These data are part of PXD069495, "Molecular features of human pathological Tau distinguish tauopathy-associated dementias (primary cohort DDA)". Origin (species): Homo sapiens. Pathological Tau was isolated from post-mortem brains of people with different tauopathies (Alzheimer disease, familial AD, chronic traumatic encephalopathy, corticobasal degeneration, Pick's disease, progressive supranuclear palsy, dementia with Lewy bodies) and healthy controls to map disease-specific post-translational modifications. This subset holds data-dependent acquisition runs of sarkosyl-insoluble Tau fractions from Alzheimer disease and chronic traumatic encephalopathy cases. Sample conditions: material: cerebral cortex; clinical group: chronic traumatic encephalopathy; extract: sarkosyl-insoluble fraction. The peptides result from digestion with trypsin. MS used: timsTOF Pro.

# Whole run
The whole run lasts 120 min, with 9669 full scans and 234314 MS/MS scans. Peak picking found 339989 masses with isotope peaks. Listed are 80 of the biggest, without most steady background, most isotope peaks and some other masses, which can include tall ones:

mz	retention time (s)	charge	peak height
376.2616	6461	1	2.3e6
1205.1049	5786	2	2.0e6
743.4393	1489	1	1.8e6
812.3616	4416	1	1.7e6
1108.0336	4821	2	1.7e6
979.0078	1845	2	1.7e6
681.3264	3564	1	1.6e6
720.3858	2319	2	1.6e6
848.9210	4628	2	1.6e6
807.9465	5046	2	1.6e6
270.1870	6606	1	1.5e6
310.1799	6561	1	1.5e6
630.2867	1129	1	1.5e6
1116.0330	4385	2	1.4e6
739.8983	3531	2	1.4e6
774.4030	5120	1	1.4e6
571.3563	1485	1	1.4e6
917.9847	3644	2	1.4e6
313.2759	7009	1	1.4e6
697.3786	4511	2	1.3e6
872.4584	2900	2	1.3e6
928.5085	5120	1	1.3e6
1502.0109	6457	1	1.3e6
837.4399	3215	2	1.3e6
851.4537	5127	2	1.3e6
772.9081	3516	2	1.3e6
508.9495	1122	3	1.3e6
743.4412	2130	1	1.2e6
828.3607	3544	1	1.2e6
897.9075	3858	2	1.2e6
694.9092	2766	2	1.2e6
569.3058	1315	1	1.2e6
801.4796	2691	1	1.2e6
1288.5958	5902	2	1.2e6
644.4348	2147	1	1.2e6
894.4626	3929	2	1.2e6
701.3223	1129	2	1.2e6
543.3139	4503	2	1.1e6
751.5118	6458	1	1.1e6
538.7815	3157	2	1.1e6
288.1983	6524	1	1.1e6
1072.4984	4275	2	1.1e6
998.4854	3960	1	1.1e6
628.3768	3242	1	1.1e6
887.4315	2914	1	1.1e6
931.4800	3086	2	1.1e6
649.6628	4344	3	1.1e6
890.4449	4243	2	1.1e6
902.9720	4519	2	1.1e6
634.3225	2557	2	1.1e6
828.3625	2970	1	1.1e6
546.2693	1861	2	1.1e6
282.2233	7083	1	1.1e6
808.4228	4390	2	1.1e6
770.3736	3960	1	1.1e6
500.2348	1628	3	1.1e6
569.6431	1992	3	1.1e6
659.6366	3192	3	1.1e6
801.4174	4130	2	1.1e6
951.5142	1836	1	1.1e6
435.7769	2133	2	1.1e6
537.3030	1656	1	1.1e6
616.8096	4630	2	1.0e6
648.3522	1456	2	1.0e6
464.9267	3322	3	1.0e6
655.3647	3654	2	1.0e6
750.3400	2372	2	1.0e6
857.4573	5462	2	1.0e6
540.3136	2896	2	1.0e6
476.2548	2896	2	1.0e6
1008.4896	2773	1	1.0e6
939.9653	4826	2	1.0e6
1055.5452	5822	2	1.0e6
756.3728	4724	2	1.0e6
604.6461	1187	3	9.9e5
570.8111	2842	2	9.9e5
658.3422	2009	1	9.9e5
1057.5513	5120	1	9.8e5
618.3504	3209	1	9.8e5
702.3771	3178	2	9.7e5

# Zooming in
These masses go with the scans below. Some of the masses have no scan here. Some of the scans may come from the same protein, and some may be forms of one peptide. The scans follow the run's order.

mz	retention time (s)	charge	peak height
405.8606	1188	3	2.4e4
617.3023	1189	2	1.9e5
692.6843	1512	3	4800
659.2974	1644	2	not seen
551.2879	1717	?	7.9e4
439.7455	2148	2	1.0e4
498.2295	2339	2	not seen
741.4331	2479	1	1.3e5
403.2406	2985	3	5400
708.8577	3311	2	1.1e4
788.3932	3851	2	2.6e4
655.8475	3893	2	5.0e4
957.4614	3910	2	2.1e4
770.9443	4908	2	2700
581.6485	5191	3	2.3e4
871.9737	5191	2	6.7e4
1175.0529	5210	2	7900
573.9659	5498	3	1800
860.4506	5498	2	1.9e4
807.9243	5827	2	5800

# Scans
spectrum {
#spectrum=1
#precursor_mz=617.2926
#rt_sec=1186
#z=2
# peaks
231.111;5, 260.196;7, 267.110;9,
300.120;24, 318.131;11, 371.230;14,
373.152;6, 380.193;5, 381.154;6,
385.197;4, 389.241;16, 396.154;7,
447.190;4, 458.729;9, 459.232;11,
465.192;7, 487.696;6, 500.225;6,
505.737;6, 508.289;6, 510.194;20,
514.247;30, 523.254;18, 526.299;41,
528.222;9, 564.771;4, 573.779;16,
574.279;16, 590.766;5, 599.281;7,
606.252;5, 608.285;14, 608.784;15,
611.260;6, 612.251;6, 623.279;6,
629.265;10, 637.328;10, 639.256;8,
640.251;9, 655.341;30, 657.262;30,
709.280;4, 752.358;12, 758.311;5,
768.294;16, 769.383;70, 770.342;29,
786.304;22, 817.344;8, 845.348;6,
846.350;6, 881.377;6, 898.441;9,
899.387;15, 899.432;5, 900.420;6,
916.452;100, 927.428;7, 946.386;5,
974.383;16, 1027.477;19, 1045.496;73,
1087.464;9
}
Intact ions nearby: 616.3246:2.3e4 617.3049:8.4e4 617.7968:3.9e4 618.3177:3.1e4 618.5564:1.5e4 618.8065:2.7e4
Peptide call: STEFNEHELK
Confidence in the match: 99%
From: Visinin-like protein 1 (VSNL1, P62760)
Labelled peaks: y7 at 916.452, y8 at 1045.496, y6 at 769.383, y4 at 526.299, y5 at 655.341, y8-H2O^2 at 514.247, b3-H2O at 300.120, internal-NEHE at 510.194, y8-H2O at 1027.477, y8^2 at 523.254, y9^2+i at 574.279, y9^2 at 573.779, b8 at 974.383, y3 at 389.241, prec-NH3^2 at 608.784, y3-H2O at 371.230, prec-H2O^2 at 608.285, y6-NH3 at 752.358, b3 at 318.131, y5-H2O at 637.328, internal-FNEH at 528.222, b9 at 1087.464, y7^2 at 458.729, internal-EH at 267.110, y7-H2O at 898.441, a7 at 817.344, b4 at 465.192, y2 at 260.196, internal-EHE at 396.154, internal-NEH at 381.154, y4-H2O at 508.289, b8^2 at 487.696, b7 at 845.348, a8 at 946.386, y7-NH3 at 899.432, internal-HEL at 380.193, y9-H2O^2 at 564.771, y6^2 at 385.197, b4-H2O at 447.190

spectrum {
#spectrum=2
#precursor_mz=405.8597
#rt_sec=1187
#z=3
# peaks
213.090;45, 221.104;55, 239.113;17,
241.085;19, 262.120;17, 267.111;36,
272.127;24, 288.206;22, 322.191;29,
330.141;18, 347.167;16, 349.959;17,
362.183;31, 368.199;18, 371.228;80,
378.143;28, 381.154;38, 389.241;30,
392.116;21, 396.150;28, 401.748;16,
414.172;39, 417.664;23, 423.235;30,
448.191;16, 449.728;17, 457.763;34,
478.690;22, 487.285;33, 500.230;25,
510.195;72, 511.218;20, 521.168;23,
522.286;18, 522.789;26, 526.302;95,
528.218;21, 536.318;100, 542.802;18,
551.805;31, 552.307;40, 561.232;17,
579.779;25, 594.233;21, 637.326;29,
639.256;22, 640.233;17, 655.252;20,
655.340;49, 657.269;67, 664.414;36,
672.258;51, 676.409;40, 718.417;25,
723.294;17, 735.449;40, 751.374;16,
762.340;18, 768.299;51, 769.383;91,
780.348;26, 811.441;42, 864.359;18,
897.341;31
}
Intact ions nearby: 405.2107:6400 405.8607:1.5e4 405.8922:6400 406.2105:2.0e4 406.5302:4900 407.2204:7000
Peptide call: ST[Dehydrated]EFNEHELK
Confidence in the match: 35%
Could also be: S[Dehydrated]TEFNEHELK, 25%; STE[Dehydrated]FNEHELK, 20%
The fragments leave the site open.
From: Visinin-like protein 1 (VSNL1, P62760)
Labelled peaks for the leading candidate: y4 at 526.302, y6 at 769.383, y3-H2O at 371.228, internal-NEHE at 510.195, b6-H2O at 672.258, y5 at 655.340, b7^2 at 414.172, internal-NEH at 381.154, y3 at 389.241, y5-H2O at 637.326, internal-EHE-H2O at 378.143, internal-EHE at 396.150, a3 at 272.127, b8^2 at 478.690, internal-FNEH at 528.218, y7-H2O^2 at 449.728, b5 at 561.232, y6-H2O at 751.374

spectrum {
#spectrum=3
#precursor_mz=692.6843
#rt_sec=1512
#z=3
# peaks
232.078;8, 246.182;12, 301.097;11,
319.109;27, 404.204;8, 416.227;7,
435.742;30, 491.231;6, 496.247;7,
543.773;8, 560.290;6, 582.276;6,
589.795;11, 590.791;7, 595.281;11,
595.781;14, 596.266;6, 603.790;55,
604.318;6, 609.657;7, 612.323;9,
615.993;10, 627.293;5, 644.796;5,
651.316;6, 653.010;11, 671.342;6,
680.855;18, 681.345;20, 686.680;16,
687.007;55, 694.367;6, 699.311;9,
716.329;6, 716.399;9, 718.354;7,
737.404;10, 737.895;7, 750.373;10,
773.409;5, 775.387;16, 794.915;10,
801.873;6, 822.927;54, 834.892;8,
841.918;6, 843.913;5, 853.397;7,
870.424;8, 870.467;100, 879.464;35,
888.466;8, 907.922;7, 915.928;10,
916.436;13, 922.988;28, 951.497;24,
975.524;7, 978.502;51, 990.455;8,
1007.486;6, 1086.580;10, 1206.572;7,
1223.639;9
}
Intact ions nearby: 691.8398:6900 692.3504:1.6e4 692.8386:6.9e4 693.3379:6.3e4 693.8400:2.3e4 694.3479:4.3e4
Peptide call: unknown

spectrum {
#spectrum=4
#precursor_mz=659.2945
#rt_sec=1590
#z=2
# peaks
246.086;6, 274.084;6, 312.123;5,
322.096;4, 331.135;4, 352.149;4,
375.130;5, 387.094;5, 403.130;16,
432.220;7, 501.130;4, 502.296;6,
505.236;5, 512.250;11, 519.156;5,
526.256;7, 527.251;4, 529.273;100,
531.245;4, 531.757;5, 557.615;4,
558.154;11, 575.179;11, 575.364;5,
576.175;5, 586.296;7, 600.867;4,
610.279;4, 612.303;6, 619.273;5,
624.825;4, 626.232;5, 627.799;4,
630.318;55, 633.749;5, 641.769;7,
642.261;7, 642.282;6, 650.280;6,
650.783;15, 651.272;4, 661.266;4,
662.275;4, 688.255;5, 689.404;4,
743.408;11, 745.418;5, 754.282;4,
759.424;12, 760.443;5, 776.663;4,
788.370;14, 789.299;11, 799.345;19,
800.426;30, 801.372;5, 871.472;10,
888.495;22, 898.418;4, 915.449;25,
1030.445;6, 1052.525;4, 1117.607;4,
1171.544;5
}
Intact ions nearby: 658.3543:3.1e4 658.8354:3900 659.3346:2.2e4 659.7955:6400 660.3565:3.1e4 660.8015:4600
Peptide call: [Formyl]-MNEDGLTPEQR
Confidence in the match: 85%
From: Visinin-like protein 1 (VSNL1, P62760)
Labelled peaks: y4 at 529.273, y5 at 630.318, y7 at 800.426, y8 at 915.449, b3 at 403.130, prec-NH3^2 at 650.783, b5 at 575.179, b7 at 789.299, b5-NH3 at 558.154, y4-NH3 at 512.250, y6 at 743.408, y3 at 432.220, prec-H2O^2 at 650.280, b2 at 274.084, y5-H2O at 612.303, a3 at 375.130, b6 at 688.255, b4-NH3 at 501.130, y8-NH3 at 898.418

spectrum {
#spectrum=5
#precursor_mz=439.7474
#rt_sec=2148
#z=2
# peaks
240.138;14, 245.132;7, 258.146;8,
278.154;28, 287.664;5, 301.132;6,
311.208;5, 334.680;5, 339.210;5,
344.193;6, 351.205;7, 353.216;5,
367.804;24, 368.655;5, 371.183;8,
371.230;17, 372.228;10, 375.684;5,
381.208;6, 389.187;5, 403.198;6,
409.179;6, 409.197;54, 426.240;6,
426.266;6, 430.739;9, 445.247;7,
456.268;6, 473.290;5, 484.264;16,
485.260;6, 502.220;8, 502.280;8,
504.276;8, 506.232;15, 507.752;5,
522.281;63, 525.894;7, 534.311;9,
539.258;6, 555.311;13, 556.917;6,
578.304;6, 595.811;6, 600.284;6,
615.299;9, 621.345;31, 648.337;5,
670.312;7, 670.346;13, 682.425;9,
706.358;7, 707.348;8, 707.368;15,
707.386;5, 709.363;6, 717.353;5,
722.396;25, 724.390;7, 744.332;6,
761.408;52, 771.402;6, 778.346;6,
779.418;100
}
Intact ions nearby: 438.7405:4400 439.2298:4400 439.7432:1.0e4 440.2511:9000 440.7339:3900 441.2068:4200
Peptide call: VGTVIMMK
Confidence in the match: 99%
From: Visinin-like protein 1 (VSNL1, P62760)
Labelled peaks: y7 at 779.418, y4 at 522.281, y3 at 409.197, y7-H2O at 761.408, y5 at 621.345, y2 at 278.154, y6 at 722.396, internal-GTVI at 371.230, b3-H2O at 240.138, prec-H2O^2 at 430.739, b3 at 258.146, internal-IM at 245.132, internal-TVIM at 445.247, y7-H2O^2 at 381.208

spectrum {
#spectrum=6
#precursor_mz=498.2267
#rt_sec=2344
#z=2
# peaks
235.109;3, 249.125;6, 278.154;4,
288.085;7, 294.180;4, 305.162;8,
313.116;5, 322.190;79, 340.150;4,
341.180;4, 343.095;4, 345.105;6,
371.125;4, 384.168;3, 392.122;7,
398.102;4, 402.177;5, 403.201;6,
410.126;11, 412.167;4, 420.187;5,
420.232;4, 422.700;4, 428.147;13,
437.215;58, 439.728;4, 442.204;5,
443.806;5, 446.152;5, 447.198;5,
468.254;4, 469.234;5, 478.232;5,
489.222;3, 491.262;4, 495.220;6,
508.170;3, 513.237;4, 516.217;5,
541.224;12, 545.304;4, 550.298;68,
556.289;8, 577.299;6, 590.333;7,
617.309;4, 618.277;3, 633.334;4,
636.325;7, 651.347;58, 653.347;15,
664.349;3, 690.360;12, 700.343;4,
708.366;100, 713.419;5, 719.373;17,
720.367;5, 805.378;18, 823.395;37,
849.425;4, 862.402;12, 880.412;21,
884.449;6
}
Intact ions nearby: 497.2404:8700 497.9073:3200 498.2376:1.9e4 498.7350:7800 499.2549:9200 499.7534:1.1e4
Peptide call: N[Deamidated]GDGTIDFR
Confidence in the match: 99%
From: Visinin-like protein 1 (VSNL1, P62760) (or a close relative)
Labelled peaks: y6 at 708.366, y2 at 322.190, y4 at 550.298, y3 at 437.215, y5 at 651.347, y7 at 823.395, y8 at 880.412, y7-H2O at 805.378, b5-H2O at 428.147, y6-H2O at 690.360, y8-H2O at 862.402, b6-H2O at 541.224, y2-NH3 at 305.162, b3 at 288.085, y7-H2O^2 at 403.201, b4 at 345.105, y3-NH3 at 420.187, b5 at 446.152, y5-H2O at 633.334, prec-H2O^2 at 489.222

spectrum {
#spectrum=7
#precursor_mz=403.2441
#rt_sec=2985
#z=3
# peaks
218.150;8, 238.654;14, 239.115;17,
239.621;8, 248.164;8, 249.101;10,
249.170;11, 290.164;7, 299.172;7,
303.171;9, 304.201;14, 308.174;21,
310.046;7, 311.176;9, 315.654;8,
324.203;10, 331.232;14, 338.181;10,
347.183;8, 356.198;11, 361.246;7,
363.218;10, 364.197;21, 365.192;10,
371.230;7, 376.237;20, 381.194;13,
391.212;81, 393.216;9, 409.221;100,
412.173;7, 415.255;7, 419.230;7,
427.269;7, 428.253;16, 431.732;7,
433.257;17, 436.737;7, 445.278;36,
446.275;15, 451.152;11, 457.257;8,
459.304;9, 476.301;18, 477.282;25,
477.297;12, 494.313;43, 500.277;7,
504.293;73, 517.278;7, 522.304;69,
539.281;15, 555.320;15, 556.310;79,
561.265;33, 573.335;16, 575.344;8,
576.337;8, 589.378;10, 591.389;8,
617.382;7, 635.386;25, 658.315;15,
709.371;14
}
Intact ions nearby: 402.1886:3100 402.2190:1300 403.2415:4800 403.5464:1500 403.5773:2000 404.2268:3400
Peptide call: GIHTLLQNLAK
Confidence in the match: 99%
From: BDNF/NT-3 growth factors receptor (NTRK2, Q16620)
Labelled peaks: b4 at 409.221, b4-H2O at 391.212, y5-NH3 at 556.310, b5-H2O at 504.293, b5 at 522.304, a5 at 494.313, y4 at 445.278, b6 at 635.386, b3 at 308.174, internal-HT at 239.115, y5 at 573.335, y4-NH3 at 428.253, y3 at 331.232, y2 at 218.150, b6-H2O at 617.382, internal-NLA at 299.172, y4-H2O at 427.269, b3-H2O at 290.164

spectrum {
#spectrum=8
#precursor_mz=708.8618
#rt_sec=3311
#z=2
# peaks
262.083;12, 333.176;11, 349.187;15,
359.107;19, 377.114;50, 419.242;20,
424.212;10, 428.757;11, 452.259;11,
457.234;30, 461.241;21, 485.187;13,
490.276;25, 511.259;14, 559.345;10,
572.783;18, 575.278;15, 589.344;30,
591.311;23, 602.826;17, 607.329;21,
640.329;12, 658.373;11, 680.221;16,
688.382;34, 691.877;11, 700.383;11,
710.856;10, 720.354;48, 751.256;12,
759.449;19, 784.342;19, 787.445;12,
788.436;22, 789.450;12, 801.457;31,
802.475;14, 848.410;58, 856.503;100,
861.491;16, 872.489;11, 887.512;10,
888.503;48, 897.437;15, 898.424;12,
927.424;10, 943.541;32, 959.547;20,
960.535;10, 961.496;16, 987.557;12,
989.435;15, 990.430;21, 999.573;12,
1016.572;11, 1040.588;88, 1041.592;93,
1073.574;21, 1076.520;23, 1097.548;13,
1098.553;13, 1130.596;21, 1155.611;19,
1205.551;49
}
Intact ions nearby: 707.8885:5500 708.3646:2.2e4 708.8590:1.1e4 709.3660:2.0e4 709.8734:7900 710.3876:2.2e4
Peptide call: C[Propionamide]SDPSPGIVAFPR
Confidence in the match: 90%
From: BDNF/NT-3 growth factors receptor (NTRK2, Q16620)
Labelled peaks: y8 at 856.503, y10+i at 1041.592, y10 at 1040.588, b3 at 377.114, y9 at 943.541, y5 at 589.344, y4 at 490.276, y3 at 419.242, b3-H2O at 359.107, y7 at 759.449, y11 at 1155.611, b2 at 262.083, y8^2 at 428.757, b9 at 927.424

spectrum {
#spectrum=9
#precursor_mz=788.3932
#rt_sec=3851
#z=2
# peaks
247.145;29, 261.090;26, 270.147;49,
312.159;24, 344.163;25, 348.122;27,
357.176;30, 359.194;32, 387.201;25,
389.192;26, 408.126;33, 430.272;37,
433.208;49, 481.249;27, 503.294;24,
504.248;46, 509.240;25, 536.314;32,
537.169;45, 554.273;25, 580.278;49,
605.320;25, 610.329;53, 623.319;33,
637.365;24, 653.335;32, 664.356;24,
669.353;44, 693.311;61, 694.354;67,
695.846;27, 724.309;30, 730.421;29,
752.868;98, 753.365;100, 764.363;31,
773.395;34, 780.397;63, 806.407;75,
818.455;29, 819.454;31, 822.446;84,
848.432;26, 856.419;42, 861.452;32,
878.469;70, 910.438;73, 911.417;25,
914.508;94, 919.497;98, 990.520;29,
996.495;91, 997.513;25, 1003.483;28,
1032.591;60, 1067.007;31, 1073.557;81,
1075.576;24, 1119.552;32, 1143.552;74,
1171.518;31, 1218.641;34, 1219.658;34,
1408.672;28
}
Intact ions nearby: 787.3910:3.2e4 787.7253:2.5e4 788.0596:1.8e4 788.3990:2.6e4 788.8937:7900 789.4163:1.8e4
Peptide call: APTYFC[Propionamide]GQTLTFR
Confidence in the match: 99%
From: Cytokine receptor-like factor 3 (CRLF3, Q8IUI8)
Labelled peaks: y12^2+i at 753.365, y12^2 at 752.868, y8 at 996.495, y7 at 822.446, y9 at 1143.552, b3 at 270.147, b5 at 580.278, b4 at 433.208, y4 at 536.314, internal-PTYF at 509.240, y5 at 637.365
Another precursor seems to contribute: MEM[Oxidation]EMEQVFEMK (2+, m/z 789.33): b2 at 261.090, b3 at 408.126, b4 at 537.169, y5 at 653.335, y7 at 910.438

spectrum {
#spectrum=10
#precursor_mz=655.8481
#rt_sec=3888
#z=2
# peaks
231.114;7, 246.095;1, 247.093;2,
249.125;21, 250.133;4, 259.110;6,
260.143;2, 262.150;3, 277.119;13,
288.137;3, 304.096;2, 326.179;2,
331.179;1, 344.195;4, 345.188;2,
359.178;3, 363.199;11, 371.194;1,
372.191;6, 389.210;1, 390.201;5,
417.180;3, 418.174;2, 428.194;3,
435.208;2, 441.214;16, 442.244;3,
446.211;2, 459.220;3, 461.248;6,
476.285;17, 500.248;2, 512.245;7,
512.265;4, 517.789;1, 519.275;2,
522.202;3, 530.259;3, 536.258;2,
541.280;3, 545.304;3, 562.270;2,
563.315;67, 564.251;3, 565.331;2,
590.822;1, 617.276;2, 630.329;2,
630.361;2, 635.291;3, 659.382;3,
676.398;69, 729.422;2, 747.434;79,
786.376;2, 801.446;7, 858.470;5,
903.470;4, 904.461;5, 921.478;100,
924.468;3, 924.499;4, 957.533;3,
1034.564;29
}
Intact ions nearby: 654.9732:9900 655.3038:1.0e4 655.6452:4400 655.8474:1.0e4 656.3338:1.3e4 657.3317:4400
Peptide call: EFIC[Propionamide]ALSITSR
Confidence in the match: 99%
From: Visinin-like protein 1 (VSNL1, P62760)
Labelled peaks: y8 at 921.478, y7 at 747.434, y6 at 676.398, y5 at 563.315, y9 at 1034.564, a2 at 249.125, y4 at 476.285, b2 at 277.119, y3 at 363.199, b2-H2O at 259.110, y8^2 at 461.248, b3-H2O at 372.191, b3 at 390.201, y8-NH3 at 904.461, y8-H2O at 903.470, internal-IC[Propionamide] at 288.137, internal-IC[Propionamide]A at 359.178, y2 at 262.150, b5 at 635.291, y6-NH3 at 659.382, y5-H2O at 545.304, b4 at 564.251, b5-H2O at 617.276, a4 at 536.258, y7-H2O at 729.422, internal-IC[Propionamide]-CO at 260.143, y3-H2O at 345.188, internal-FIC[Propionamide] at 435.208, y9^2 at 517.789

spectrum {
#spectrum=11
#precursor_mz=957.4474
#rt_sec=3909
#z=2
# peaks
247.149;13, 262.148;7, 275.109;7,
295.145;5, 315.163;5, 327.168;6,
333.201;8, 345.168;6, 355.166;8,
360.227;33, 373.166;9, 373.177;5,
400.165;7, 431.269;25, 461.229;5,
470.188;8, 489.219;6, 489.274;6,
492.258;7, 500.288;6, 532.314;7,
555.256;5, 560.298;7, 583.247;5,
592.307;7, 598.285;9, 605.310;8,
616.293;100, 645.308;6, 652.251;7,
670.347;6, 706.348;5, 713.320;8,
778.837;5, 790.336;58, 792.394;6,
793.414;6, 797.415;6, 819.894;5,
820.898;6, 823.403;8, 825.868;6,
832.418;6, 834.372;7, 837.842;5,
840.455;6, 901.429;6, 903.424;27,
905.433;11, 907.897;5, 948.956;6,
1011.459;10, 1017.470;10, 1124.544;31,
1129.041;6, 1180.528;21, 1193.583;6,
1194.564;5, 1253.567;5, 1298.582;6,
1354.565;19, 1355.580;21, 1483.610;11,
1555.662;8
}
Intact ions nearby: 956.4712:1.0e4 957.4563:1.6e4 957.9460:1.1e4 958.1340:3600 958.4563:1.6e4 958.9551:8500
Peptide call: VFLAEC[Propionamide]YNLC[Propionamide]PEQDK
Confidence in the match: 99%
From: BDNF/NT-3 growth factors receptor (NTRK2, Q16620)
Labelled peaks: y5 at 616.293, y6 at 790.336, b3 at 360.227, b9 at 1124.544, y7 at 903.424, b4 at 431.269, y9 at 1180.528, y10+i at 1355.580, y10 at 1354.565, b2 at 247.149, y11 at 1483.610, b8 at 1011.459, y8 at 1017.470, y5-H2O at 598.285, internal-PEQD at 470.188, b5 at 560.298, y13^2 at 834.372, a5 at 532.314, y13-NH3^2 at 825.868, b10 at 1298.582, y3-NH3 at 373.177, y14^2 at 907.897

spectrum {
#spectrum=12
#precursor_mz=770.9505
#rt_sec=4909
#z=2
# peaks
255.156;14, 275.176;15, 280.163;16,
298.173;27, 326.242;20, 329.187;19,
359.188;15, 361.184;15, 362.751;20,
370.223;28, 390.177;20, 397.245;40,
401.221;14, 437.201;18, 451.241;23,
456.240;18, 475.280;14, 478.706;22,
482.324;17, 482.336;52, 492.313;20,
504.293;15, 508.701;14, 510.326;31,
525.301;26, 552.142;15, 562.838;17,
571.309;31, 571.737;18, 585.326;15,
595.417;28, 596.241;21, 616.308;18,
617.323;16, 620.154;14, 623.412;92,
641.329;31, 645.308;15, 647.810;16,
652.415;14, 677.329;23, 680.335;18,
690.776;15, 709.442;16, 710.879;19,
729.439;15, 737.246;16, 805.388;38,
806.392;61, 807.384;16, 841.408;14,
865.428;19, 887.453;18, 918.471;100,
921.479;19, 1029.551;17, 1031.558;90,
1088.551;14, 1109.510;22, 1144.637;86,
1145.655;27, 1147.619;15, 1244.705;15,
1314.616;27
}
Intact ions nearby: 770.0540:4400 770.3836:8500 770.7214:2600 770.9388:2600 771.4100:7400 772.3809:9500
Peptide call: PSIVLLLQC[Propionamide]DIQK
Confidence in the match: 99%
From: Visinin-like protein 1 (VSNL1, P62760)
Labelled peaks: y7 at 918.471, b6 at 623.412, y8 at 1031.558, y9 at 1144.637, a5 at 482.336, b4 at 397.245, y6 at 805.388, b5 at 510.326, a6 at 595.417, b3 at 298.173, y5 at 677.329, internal-IVL at 326.242, b5-H2O at 492.313, b3-H2O at 280.163

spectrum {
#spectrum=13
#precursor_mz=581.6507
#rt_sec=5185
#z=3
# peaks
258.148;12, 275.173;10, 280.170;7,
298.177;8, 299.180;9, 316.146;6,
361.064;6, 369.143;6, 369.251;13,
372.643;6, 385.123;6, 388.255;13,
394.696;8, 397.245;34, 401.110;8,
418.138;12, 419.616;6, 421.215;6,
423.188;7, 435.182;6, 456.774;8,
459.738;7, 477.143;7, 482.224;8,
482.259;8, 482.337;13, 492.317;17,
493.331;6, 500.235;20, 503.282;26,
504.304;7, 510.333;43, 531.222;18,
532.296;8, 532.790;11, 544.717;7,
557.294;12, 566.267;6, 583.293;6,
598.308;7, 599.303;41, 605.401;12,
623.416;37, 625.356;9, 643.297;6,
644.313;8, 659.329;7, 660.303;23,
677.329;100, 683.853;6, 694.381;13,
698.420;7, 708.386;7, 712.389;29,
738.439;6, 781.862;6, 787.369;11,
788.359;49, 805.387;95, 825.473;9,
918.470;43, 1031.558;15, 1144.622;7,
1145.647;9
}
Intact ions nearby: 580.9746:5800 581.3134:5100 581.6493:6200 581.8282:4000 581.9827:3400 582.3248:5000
Against scan 12, the neutral mass is about 202.04 Da heavier. Recurring here: scan 12's y5, y6, y7 and y8. Moved by the same mass: scan 12's b4 to 599.303 (b6 here), b6 to 825.473 (b8 here).
Peptide call: SDPSIVLLLQC[Propionamide]DIQK
Confidence in the match: 99%
From: Visinin-like protein 1 (VSNL1, P62760)
Labelled peaks: y5 at 677.329, y6 at 805.387, y6-NH3 at 788.359, y7 at 918.470, b6 at 599.303, internal-PSIVLL at 623.416, internal-PSIV at 397.245, b7 at 712.389, y4 at 503.282, y5-NH3 at 660.303, b5 at 500.235, internal-LQC[Propionamide]D at 531.222, y8 at 1031.558, b7-H2O at 694.381, y3 at 388.255, internal-QC[Propionamide]D at 418.138, y2-NH3 at 258.148, y6-H2O at 787.369, y2 at 275.173, b8 at 825.473, internal-PSI at 298.177, b5-H2O at 482.224, y7^2 at 459.738, b4-H2O at 369.143

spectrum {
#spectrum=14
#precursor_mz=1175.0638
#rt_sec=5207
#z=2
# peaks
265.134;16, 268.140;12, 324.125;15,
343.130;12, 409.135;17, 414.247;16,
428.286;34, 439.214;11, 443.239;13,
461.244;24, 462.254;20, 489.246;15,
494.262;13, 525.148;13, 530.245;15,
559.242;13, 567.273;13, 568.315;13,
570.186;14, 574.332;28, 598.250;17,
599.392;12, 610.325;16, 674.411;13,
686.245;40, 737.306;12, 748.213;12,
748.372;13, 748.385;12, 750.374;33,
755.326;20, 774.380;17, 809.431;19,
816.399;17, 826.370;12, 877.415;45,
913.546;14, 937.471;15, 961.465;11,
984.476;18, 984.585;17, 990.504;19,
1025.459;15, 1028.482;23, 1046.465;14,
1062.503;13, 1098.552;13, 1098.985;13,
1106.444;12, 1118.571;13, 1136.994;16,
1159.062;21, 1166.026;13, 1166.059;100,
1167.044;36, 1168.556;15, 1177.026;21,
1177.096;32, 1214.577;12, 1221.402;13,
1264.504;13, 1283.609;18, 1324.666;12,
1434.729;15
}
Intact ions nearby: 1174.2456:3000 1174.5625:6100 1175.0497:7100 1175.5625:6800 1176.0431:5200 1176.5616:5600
Peptide call: QPWYQLSNNEVIEC[Propionamide]ITQGR
Confidence in the match: 90%
From: BDNF/NT-3 growth factors receptor (NTRK2, Q16620)
Labelled peaks: prec-H2O^2 at 1166.059, y7 at 877.415, y5 at 574.332, y4 at 461.244, y8 at 990.504, b6 at 816.399, y6 at 748.372, y17^2 at 1062.503

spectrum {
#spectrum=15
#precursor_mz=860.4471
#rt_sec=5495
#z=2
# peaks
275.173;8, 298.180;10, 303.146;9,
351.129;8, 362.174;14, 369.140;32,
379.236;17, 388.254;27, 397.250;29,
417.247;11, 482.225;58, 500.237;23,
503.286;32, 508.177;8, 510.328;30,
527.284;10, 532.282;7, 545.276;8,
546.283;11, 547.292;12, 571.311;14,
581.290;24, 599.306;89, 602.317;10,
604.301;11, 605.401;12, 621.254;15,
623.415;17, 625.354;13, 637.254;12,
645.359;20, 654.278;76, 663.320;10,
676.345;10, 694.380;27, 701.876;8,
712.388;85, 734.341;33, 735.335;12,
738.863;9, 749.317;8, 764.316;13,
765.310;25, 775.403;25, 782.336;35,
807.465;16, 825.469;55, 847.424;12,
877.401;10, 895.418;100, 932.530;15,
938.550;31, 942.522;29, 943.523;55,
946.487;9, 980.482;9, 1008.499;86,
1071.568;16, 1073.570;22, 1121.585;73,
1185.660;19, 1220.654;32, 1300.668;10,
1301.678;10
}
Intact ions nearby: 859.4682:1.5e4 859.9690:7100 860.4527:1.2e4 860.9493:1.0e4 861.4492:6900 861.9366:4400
Relative to scan 13, this peptide measures about 23.05 Da lighter. Recurring here: that scan's b5, b6, b7, b8, y2, y3 and y4. Moved by the same mass: scan 13's y5 to 654.278, y6 to 782.336, y7 to 895.418, y8 to 1008.499.
Peptide call: SDPSIVLLLQC[Trioxidation]DIQK
Confidence in the match: 90%
From: Visinin-like protein 1 (VSNL1, P62760)
Labelled peaks: y7 at 895.418, b6 at 599.306, y8 at 1008.499, b7 at 712.388, y5 at 654.278, y9 at 1121.585, b5-H2O at 482.225, b8 at 825.469, y6 at 782.336, b4-H2O at 369.140, y4 at 503.286, y10 at 1220.654, b9 at 938.550, internal-PSIVL at 510.328, y3 at 388.254, b7-H2O at 694.380, y6-NH3 at 765.310, b6-H2O at 581.290, b5 at 500.237, internal-PSIVLL at 623.415, b8-H2O at 807.465, a6 at 571.311, y6-H2O at 764.316, y5-NH3 at 637.254, y10-NH3^2 at 602.317, y7-H2O at 877.401, y12-H2O^2 at 701.876, y2 at 275.173

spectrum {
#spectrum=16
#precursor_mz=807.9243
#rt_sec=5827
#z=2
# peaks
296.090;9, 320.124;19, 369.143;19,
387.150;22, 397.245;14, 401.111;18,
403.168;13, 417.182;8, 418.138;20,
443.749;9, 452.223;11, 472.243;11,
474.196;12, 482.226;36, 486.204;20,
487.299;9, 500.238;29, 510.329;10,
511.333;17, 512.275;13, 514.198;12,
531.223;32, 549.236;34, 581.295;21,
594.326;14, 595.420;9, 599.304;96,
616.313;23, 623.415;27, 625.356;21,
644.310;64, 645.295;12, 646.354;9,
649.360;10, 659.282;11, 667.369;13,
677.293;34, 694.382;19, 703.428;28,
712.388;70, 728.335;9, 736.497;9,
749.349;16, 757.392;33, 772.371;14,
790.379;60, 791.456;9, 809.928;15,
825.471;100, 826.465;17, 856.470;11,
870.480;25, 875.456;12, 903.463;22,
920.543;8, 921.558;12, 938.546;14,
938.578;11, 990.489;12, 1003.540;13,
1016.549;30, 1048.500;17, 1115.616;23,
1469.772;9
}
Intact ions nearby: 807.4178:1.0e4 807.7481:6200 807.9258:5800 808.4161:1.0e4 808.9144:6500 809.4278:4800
Compared with scan 13, the neutral mass is about 128.10 Da lighter. Shared peaks include scan 13's b5, b6, b7 and b8. Moved by the same mass: that scan's y5 to 549.236 (y4 here), y6 to 677.293 (y5 here), y7 to 790.379 (y6 here), y8 to 903.463 (y7 here).
Peptide call: SDPSIVLLLQC[Propionamide]DIQ
Confidence in the match: 99%
From: Visinin-like protein 1 (VSNL1, P62760)
Labelled peaks: b8 at 825.471, b6 at 599.304, b7 at 712.388, y6 at 790.379, b5-H2O at 482.226, y4 at 549.236, y5 at 677.293, y4-H2O at 531.223, y8 at 1016.549, b5 at 500.238, internal-PSIVLL at 623.415, y9 at 1115.616, y7 at 903.463, b4 at 387.150, b6-H2O at 581.295, internal-QC[Propionamide]D at 418.138, b7-H2O at 694.382, b4-H2O at 369.143, internal-PSIV at 397.245, y6-H2O at 772.371, b9 at 938.546, internal-C[Propionamide]DI at 403.168, a5 at 472.243, y5-H2O at 659.282, internal-PSIVL at 510.329, b9-H2O at 920.543

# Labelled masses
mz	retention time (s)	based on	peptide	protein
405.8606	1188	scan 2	ST[Dehydrated]EFNEHELK (site uncertain)	VSNL1
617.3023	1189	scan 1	STEFNEHELK	VSNL1
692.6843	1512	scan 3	no label	-
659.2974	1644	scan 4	[Formyl]-MNEDGLTPEQR	VSNL1
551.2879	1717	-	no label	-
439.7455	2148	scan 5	VGTVIMMK	VSNL1
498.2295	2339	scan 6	N[Deamidated]GDGTIDFR	VSNL1 (or a close relative)
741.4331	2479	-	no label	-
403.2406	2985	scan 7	GIHTLLQNLAK	NTRK2
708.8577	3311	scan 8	C[Propionamide]SDPSPGIVAFPR	NTRK2
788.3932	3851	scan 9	APTYFC[Propionamide]GQTLTFR	CRLF3
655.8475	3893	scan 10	EFIC[Propionamide]ALSITSR	VSNL1
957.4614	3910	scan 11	VFLAEC[Propionamide]YNLC[Propionamide]PEQDK	NTRK2
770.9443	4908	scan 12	PSIVLLLQC[Propionamide]DIQK	VSNL1
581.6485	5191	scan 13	SDPSIVLLLQC[Propionamide]DIQK	VSNL1
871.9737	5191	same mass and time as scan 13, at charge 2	SDPSIVLLLQC[Propionamide]DIQK	VSNL1
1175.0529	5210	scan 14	QPWYQLSNNEVIEC[Propionamide]ITQGR	NTRK2
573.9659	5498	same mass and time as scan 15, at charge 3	SDPSIVLLLQC[Trioxidation]DIQK	VSNL1
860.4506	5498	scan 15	SDPSIVLLLQC[Trioxidation]DIQK	VSNL1
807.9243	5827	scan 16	SDPSIVLLLQC[Propionamide]DIQ	VSNL1

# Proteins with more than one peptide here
- Scans 1, 2, 4, 5, 6, 10, 12, 13, 15 and 16: 8 peptides of Visinin-like protein 1 (VSNL1, P62760). These scans cover residues 19-28, 75-94, 132-150 and 177-191 of its 191 residues. 1 of the peptides could also come from a close relative.
- Scans 7, 8, 11 and 14: 4 peptides of BDNF/NT-3 growth factors receptor (NTRK2, Q16620). These scans cover residues 45-57, 552-566, 752-770 and 802-812 of its 822 residues.